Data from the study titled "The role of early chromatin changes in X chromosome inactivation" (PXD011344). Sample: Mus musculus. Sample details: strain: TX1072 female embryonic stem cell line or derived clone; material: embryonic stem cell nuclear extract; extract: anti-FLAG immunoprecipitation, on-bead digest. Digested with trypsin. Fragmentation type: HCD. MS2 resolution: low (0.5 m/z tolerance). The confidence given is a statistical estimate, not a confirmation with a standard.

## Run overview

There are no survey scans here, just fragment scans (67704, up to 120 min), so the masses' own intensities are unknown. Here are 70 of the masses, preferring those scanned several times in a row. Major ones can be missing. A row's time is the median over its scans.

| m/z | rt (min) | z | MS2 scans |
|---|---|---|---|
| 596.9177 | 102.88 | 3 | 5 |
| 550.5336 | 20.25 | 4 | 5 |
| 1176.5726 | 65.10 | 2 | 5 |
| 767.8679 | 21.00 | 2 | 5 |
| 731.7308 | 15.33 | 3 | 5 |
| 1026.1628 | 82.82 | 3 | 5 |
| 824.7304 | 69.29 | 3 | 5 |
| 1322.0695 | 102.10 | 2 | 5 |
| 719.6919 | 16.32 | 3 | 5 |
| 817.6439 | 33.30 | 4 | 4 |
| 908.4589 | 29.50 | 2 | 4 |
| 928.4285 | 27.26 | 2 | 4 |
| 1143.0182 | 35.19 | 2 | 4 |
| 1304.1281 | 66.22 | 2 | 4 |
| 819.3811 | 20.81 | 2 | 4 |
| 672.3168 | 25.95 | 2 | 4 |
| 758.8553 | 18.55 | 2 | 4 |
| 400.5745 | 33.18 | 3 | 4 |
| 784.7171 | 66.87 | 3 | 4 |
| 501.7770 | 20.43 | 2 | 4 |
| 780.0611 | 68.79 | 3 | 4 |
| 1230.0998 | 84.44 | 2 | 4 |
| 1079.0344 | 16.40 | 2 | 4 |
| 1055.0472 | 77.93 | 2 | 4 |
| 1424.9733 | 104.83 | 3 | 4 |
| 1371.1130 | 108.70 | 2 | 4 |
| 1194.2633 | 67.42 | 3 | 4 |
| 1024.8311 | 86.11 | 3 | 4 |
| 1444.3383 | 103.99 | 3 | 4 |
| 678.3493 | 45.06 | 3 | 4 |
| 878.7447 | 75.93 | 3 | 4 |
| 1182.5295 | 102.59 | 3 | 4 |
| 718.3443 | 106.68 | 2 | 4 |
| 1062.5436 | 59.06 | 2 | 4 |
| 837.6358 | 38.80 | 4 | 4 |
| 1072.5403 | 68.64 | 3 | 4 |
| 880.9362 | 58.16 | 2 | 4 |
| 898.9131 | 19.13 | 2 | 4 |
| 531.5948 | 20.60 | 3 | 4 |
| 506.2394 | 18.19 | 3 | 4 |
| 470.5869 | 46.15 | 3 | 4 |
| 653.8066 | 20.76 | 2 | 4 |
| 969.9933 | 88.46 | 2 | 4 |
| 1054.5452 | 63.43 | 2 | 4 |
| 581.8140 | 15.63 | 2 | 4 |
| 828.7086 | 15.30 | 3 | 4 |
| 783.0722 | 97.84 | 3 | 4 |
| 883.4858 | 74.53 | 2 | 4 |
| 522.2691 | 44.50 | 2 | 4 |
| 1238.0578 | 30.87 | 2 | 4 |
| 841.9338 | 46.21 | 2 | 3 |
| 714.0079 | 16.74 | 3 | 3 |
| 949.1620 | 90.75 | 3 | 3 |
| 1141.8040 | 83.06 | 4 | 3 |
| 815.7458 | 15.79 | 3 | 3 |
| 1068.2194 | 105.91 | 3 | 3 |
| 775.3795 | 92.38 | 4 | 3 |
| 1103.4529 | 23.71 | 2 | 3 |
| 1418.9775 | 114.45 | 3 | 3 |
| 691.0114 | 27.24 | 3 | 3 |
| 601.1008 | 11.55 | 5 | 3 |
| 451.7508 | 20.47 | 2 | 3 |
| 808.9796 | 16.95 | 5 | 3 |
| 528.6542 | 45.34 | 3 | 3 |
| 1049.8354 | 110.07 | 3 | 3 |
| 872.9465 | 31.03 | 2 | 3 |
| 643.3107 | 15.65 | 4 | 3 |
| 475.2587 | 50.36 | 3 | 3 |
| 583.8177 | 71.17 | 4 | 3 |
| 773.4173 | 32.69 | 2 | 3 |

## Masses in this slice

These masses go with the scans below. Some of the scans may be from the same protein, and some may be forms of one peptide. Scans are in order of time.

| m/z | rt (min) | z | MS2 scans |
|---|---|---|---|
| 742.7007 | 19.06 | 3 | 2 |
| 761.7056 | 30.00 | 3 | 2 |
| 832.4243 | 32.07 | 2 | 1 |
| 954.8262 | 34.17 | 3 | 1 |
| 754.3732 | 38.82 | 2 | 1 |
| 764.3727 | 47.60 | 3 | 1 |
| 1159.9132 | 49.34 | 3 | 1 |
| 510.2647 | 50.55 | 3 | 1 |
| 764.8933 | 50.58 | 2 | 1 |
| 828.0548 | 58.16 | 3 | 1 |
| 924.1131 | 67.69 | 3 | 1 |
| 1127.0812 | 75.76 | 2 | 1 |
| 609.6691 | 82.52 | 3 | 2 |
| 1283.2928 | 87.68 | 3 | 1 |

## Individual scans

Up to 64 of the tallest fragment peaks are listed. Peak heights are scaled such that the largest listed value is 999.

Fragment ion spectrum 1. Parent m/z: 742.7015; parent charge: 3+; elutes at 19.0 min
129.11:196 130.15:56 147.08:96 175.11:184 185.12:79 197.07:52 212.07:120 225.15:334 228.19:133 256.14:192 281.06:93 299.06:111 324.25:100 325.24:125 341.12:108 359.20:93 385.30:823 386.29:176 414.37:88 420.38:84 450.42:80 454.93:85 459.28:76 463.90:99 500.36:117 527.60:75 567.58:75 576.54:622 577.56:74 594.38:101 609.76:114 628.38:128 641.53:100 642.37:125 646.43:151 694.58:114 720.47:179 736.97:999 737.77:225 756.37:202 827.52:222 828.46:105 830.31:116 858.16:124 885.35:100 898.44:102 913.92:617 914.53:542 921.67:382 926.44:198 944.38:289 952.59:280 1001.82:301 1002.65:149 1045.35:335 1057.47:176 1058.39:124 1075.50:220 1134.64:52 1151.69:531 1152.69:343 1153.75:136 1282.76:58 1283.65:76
Suggested sequence: HSVSTSNSGSMPNLAQKDPLR, 99%
Ion assignments: y1 (175.11), a2 (197.07), b2 (225.15), b3 (324.25), y3 (385.30), y3 13C (386.29), y7^2+ (414.37), b10-H2O^2+ (463.90), y4 (500.36), y10-H2O^2+ (567.58), y10^2+ (576.54), y5 (628.38), precursor-H2O^3+ (736.97), y6 (756.37), y7 (827.52), y7 13C (828.46), y16^2+ (858.16), b18^2+ (921.67), b10-H2O (926.44), b10 (944.38), y19^2+ (1001.82), y20^2+ (1045.35), b11-H2O (1057.47), b11-H2O 13C (1058.39), b11 (1075.50), y10-NH3 (1134.64), y10 (1151.69), y10 13C (1152.69), y11 (1282.76)

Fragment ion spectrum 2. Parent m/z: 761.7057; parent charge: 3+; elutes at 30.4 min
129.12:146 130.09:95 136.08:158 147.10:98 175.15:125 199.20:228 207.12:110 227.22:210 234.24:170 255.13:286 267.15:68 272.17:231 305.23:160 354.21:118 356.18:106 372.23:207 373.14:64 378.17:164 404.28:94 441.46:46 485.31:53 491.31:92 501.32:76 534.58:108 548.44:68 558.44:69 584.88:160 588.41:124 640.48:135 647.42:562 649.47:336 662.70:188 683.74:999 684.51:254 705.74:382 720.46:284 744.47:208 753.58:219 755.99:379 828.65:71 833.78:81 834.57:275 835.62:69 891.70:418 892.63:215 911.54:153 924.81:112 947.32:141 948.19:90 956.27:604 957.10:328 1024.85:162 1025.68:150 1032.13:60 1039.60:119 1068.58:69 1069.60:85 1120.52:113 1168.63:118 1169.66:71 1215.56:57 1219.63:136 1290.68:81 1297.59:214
Suggested sequence: SFHEDEVDRVPHNPYATLR as its M+1 isotope, 98%
Ion assignments: imm(Y) (136.08), y1 (175.15), a2 (207.12), b3-H2O (354.21), b3 (372.23), b4 (501.32), b9^2+ (558.44), b11-H2O^2+ (647.42), y11^2+ (662.70), y17^3+ (683.74), y6 (720.46), y7 (834.57), y7 13C (835.62), y15^2+ (891.70), y16^2+ (956.27), y17^2+ (1024.85), y9 (1068.58)

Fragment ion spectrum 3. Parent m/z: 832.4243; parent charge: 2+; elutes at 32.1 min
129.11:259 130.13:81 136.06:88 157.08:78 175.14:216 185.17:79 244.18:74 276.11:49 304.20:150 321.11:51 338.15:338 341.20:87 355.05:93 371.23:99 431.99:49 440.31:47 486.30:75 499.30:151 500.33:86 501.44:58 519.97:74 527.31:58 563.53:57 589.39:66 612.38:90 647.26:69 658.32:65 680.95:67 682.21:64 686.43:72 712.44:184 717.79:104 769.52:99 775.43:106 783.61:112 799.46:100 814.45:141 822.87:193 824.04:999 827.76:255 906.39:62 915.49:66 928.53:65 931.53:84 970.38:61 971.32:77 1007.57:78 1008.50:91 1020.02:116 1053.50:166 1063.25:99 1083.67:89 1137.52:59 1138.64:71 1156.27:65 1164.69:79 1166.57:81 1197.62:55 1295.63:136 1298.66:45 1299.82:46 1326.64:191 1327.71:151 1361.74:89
Suggested sequence: RLQEIENSINEYR, 99%
Ion assignments: a1 (129.11), imm(Y) (136.06), y1-H2O (157.08), y1 (175.14), y2-NH3 (321.11), y2 (338.15), a4 (499.30), b4 (527.31), a5 (612.38), b6 (769.52), b8 (970.38), y8-NH3 (1007.57), b9 (1083.67), y9 (1137.52), b10 (1197.62), a11 (1298.66), b11 (1326.64), b11 13C (1327.71)

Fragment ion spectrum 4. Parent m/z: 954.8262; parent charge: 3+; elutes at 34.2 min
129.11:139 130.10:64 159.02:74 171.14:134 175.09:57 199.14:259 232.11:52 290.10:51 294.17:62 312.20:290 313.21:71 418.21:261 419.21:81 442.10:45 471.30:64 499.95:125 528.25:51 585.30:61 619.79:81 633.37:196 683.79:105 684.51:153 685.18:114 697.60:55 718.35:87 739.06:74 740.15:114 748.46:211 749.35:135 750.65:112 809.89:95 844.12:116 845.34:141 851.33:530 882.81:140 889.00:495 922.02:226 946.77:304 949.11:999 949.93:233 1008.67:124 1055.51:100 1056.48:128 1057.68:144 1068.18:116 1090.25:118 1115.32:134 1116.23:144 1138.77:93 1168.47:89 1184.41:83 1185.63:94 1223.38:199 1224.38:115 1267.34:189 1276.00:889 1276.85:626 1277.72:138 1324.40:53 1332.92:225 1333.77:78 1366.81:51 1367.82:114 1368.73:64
Suggested sequence: TPLPTLNERDTEQPTLGHLDSKPSSK as its M+1 isotope, 85%; alternatively anything else, 15%
Ion assignments: y1-H2O (129.11), a2 (171.14), b2 (199.14), b3-H2O (294.17), b3 (312.20), y4 (418.21), y4 13C (419.21), y9^2+ (499.95), y11^2+ (585.30), b11^2+ (619.79), y6 (633.37), y13^2+ (683.79), y14-H2O^2+ (739.06), y7 or b13^2+ (748.46), y10 (1055.51), b19^2+ (1057.68), b20^2+ (1115.32), y23^2+ (1276.00), y13 (1366.81), b12 (1367.82), b12 13C (1368.73)

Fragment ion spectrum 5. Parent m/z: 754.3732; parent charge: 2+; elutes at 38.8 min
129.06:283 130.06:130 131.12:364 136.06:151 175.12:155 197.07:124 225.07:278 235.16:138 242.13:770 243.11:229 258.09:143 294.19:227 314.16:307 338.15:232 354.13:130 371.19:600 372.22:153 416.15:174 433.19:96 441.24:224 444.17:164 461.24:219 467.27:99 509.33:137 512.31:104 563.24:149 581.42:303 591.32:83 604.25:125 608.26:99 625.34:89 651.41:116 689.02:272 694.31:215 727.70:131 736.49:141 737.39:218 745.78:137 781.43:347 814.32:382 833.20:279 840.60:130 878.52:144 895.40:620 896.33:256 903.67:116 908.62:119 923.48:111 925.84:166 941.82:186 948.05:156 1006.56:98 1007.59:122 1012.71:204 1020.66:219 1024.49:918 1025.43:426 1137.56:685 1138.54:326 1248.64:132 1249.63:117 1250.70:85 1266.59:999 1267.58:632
Compared with scan 3, the neutral mass is about 156.10 Da lighter. Recurring here: that scan's y1, y2 and y9. Shifted by that mass: that scan's b4 to 371.19 (b3 here), b8 to 814.32 (b7 here).
Suggested sequence: LQEIENSINEYR, 99%
Ion assignments: imm(Y) (136.06), y1 (175.12), b2-NH3 (225.07), b2 (242.13), y2 (338.15), b3-NH3 (354.13), b3 (371.19), b3 13C (372.22), b4-NH3 or y3 (467.27), y4-H2O (563.24), y4 (581.42), y5 (694.31), y6 (781.43), b7 (814.32), y7 (895.40), y7 13C (896.33), y8 (1024.49), y8 13C (1025.43), y9 (1137.56), y9 13C (1138.54), y10 (1266.59), y10 13C (1267.58)

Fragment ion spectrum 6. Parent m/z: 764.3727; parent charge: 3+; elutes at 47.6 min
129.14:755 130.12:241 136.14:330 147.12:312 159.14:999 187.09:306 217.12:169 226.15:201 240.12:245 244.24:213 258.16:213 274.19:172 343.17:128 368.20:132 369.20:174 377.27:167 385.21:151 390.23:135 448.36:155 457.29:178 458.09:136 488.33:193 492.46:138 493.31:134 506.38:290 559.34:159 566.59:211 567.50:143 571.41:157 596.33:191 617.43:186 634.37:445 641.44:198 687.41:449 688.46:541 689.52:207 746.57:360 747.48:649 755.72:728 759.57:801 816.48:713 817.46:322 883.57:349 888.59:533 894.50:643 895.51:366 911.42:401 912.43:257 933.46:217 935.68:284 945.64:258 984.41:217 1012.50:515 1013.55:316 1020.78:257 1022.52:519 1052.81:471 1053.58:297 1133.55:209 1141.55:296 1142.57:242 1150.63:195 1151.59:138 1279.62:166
Suggested sequence: EAMRAEAGPVEQQFLQETEK, 99%
Ion assignments: y1-H2O (129.14), y1 (147.12), y2-H2O (258.16), y3 (377.27), b9^2+ (457.29), b4 (488.33), y4 (506.38), b5 (559.34), b11^2+ (571.41), y5-NH3 (617.43), y5 (634.37), b6 (688.46), b6 13C (689.52), y6 (747.48), b8 (816.48), b8 13C (817.46), y7 (894.50), y7 13C (895.51), b10 (1012.50), b10 13C (1013.55), y8 (1022.52), y9-NH3 (1133.55), b11 (1141.55), b11 13C (1142.57), y9 (1150.63), y9 13C (1151.59), y10 (1279.62)

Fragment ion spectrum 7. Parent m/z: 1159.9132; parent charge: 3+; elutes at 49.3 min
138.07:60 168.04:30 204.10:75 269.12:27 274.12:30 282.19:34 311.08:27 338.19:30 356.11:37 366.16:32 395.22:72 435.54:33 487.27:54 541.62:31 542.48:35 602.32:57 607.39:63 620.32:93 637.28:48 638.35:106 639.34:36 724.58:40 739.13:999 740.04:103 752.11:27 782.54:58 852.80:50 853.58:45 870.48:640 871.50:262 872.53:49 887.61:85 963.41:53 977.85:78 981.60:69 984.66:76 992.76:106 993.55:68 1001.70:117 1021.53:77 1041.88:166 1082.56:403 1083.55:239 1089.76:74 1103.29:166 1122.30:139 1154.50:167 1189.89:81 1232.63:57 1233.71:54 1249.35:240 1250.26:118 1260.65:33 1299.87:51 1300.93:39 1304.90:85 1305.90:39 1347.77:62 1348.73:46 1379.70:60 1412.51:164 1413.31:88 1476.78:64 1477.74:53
Suggested sequence: NGPSPTTPQTPGPQKESPLSPPTVPDPGGATPGSAR, 90%
Ion assignments: b3 (269.12), b4-H2O (338.19), b4 (356.11), y5 (487.27), b7-H2O (637.28), b7-NH3 (638.35), b7-NH3 13C (639.34), y16^2+ (739.13), y17^2+ (782.54), y10 (870.48), y10 13C (871.50), y19^2+ (887.61), b10-H2O (963.41), b10 (981.60), b20-H2O^2+ (992.76), b20^2+ (1001.70), y32^3+ (1041.88), y12 (1082.56), y12 13C (1083.55), y34^3+ (1103.29), y35^3+ (1122.30), b24-H2O^2+ (1189.89), b13 (1232.63), b13 13C (1233.71), y26^2+ (1249.35), y27^2+ (1299.87), b26^2+ (1304.90), y15 (1379.70), y29^2+ (1412.51), y16 (1476.78), y16 13C (1477.74)

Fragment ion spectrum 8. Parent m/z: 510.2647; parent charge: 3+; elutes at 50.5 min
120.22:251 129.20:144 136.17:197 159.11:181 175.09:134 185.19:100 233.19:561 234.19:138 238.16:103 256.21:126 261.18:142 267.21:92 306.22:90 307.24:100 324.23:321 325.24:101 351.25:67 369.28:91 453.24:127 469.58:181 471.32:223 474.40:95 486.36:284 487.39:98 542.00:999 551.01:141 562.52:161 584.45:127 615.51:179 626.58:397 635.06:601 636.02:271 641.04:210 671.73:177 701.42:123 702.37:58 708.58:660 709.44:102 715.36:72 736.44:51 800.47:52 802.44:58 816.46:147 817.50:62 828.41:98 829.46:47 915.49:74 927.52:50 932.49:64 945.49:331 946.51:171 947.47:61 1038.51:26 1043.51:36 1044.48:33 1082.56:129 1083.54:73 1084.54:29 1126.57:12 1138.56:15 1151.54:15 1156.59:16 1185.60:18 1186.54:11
Suggested sequence: LFWHEDSKPGTLV, 99%
Ion assignments: imm(F) (120.22), imm(W) (159.11), a2 (233.19), b2 (261.18), y7^2+ (351.25), b12^3+ (471.32), y5 (486.36), y5 13C (487.39), y10^2+ (542.00), b4 (584.45), y11^2+ (635.06), b11-H2O^2+ (641.04), y7 (701.42), y7 13C (702.37), y12^2+ (708.58), y8 (816.46), y8 13C (817.50), b6 (828.41), b6 13C (829.46), b7 (915.49), y9-H2O (927.52), y9 (945.49), y9 13C (946.51), b8 (1043.51), y10 (1082.56), y10 13C (1083.54)

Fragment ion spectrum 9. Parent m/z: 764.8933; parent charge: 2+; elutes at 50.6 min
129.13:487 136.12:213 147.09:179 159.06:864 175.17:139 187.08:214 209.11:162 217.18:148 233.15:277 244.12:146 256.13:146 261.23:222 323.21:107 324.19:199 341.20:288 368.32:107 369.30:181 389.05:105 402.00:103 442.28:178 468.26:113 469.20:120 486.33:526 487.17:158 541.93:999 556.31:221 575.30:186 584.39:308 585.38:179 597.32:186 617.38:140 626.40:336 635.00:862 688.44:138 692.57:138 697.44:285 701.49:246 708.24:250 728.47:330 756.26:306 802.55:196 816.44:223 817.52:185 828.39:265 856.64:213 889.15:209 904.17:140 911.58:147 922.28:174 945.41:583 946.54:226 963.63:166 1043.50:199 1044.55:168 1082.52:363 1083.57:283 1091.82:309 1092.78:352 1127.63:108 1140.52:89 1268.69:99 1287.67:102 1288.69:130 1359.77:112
Same neutral mass as scan 8, in a different charge state and at about the same time. Shared peaks include scan 8's b8, y5, y7, y8, y9, y10, y10^2+ and y11^2+.
Suggested sequence: LFWHEDSKPGTLV, 99%
Ion assignments: imm(W) (159.06), a2 (233.15), b2 (261.23), y5 (486.33), y5 13C (487.17), y10^2+ (541.93), a4 (556.31), b4 (584.39), y11^2+ (635.00), y7 (701.49), precursor-H2O^2+ (756.26), y8 (816.44), b6 (828.39), y9 (945.41), y9 13C (946.54), b8 (1043.50), b8 13C (1044.55), y10 (1082.52), y10 13C (1083.57), b9 (1140.52), y11 (1268.69)

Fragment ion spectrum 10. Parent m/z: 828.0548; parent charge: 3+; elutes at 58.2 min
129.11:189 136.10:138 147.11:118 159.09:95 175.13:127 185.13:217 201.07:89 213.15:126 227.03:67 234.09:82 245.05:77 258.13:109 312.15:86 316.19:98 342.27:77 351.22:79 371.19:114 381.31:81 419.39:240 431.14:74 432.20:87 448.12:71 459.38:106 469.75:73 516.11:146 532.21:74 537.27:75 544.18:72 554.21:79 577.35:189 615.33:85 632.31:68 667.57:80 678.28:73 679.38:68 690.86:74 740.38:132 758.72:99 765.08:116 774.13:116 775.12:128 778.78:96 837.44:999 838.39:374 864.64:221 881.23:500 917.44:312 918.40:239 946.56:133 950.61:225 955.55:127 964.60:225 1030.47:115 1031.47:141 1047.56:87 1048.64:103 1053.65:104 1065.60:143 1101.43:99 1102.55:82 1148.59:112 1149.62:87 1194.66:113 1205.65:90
Suggested sequence: AMAKDEEAALADAEDIPYESSVR as its M+1 isotope, 99%
Ion assignments: imm(Y) (136.10), y1 (175.13), b2-H2O (185.13), y7^2+ (419.39), b9^2+ (459.38), y5 (577.35), y12^2+ (690.86), y6 (740.38), y7 (837.44), y7 13C (838.39), b9 (917.44), y8 (950.61), b10 (1030.47), y19-H2O^2+ (1031.47), y9-H2O (1047.56), y9 (1065.60), b11 (1101.43), b11 13C (1102.55), y10 (1194.66), y22^2+ (1205.65)

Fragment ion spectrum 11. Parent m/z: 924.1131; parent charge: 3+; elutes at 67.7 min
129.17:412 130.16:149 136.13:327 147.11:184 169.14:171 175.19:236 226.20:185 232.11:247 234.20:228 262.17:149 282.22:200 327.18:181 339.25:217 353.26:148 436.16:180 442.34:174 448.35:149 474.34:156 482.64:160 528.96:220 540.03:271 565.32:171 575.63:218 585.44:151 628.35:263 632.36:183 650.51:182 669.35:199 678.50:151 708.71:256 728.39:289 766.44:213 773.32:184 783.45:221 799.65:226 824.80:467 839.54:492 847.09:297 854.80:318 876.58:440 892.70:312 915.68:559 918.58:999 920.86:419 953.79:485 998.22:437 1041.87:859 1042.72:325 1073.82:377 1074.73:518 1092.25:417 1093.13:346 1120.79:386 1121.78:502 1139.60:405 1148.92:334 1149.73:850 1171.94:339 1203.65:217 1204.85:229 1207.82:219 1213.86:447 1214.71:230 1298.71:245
Suggested sequence: SGSLESQSHLLSEMDSDKPFFTLSK, 99%
Ion assignments: y1-H2O (129.17), y1 (147.11), b3 (232.11), y2 (234.20), b4-H2O (327.18), y4 (448.35), b5 (474.34), y10^2+ (585.44), b13-H2O^2+ (669.35), b13^2+ (678.50), y12^2+ (708.71), y20^3+ (766.44), y13^2+ (773.32), y7 (839.54), y17^2+ (998.22), y18^2+ (1041.87), b11 (1139.60), y20^2+ (1148.92), b22-H2O^2+ (1203.65), y21^2+ (1213.86)

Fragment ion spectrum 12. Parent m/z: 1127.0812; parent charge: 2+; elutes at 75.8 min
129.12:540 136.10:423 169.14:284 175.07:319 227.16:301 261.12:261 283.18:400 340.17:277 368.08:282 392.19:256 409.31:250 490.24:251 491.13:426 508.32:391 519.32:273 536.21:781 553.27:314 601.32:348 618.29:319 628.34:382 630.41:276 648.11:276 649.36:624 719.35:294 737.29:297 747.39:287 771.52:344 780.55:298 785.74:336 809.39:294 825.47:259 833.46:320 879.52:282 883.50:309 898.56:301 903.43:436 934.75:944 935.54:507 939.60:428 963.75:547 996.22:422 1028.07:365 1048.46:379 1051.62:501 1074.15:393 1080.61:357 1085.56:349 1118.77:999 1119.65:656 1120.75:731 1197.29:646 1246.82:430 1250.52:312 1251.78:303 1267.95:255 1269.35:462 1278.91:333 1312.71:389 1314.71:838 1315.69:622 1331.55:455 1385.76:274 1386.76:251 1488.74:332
Suggested sequence: QGNGPVLVCAPSNIAVDQLTEK, 90%
Ion assignments: y1-H2O (129.12), b2-NH3 (169.14), b3-NH3 (283.18), b4-NH3 (340.17), y4 (490.24), b6-NH3 (536.21), b6 (553.27), y5 (618.29), b7-NH3 (649.36), a8 (737.29), b8-H2O (747.39), y8 (903.43), b10 (939.60), y12 (1314.71), y12 13C (1315.69), y13 (1385.76), y13 13C (1386.76), y14 (1488.74)

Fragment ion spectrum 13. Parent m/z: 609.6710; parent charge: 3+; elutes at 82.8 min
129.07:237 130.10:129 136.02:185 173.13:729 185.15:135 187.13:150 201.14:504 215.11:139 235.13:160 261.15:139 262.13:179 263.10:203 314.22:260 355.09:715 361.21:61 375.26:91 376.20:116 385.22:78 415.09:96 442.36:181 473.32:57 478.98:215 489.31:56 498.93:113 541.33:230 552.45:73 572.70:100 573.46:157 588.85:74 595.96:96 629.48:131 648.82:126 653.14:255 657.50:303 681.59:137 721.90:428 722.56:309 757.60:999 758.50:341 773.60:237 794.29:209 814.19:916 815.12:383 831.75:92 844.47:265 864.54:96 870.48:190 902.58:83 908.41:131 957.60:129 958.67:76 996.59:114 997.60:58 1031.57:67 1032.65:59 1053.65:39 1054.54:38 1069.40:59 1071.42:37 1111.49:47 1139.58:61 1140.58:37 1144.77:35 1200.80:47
Suggested sequence: SLLAEIEDLRAQINGGK, 99%
Ion assignments: y1-H2O (129.07), a2 (173.13), y2-NH3 (187.13), b2 (201.14), y3 (261.15), b3 (314.22), y4 (375.26), b4 (385.22), y9^2+ (478.98), y12^2+ (657.50), y13^2+ (721.90), y14^2+ (757.60), y15^2+ (814.19), y16^2+ (870.48), y10-H2O (1053.65), y10 (1071.42), y11 (1200.80)

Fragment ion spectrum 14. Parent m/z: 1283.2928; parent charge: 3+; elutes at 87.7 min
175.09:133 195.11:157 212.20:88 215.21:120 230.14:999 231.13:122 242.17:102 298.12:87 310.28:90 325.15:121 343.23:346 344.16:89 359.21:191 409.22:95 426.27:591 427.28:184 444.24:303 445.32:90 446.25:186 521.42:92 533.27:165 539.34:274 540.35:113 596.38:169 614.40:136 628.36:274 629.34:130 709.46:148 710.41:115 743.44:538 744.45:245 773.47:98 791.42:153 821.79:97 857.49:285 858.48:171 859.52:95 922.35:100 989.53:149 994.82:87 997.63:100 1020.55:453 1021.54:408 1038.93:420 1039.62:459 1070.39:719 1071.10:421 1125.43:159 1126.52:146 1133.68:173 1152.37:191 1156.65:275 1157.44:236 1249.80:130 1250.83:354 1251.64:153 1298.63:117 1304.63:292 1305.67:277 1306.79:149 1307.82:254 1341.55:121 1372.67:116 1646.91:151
Suggested sequence: TQLTIGLSEYENPVHSPYTSYYGNIYNPLSSPSR, 99%
Ion assignments: y1 (175.09), b2-H2O (212.20), b2 (230.14), b3-H2O (325.15), b3 (343.23), y3 (359.21), b4-H2O (426.27), b4 (444.24), b4 13C (445.32), y4 (446.25), y5 (533.27), b5-H2O (539.34), b6-H2O (596.38), b6 (614.40), y6-H2O (628.36), b7-H2O (709.46), y7 (743.44), y7 13C (744.45), b14^2+ (773.47), y8 (857.49), y8 13C (858.48), y9 (1020.55), y10 (1133.68), y20^2+ (1152.37), y12 (1304.63), y12 13C (1305.67)

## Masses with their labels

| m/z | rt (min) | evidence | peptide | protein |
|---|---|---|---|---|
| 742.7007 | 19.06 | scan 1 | HSVSTSNSGSMPNLAQKDPLR | Frmd4b |
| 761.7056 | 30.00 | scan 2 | SFHEDEVDRVPHNPYATLR as its M+1 isotope | Frmd4b |
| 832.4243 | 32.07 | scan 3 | RLQEIENSINEYR | Frmd4b |
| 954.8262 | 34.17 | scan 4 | TPLPTLNERDTEQPTLGHLDSKPSSK as its M+1 isotope | Mark2 |
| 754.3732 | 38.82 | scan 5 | LQEIENSINEYR | Frmd4b |
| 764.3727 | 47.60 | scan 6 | EAMRAEAGPVEQQFLQETEK | Akap9 |
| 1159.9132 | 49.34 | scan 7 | NGPSPTTPQTPGPQKESPLSPPTVPDPGGATPGSAR | Cep170b |
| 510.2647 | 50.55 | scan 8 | LFWHEDSKPGTLV | Frmd4b |
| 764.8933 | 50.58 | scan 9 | LFWHEDSKPGTLV | Frmd4b |
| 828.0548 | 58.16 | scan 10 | AMAKDEEAALADAEDIPYESSVR as its M+1 isotope | Smg1 |
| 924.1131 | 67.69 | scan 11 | SGSLESQSHLLSEMDSDKPFFTLSK | Frmd4b |
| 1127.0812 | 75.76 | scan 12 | QGNGPVLVCAPSNIAVDQLTEK | Upf1 |
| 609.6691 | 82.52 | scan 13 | SLLAEIEDLRAQINGGK | Akap9 |
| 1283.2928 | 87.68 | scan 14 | TQLTIGLSEYENPVHSPYTSYYGNIYNPLSSPSR | a variant or close relative of Frmd4b |

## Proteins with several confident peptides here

- Scans 1, 2, 3, 5, 8, 9, 11 and 14: 7 peptides of FERM domain-containing protein 4B (Frmd4b, Q920B0) or of its close relatives.
- Scans 6 and 13: 2 peptides of A-kinase anchor protein 9 (Akap9, Q70FJ1). These scans cover residues 1941-1960 and 2982-2998 of its 3797 residues.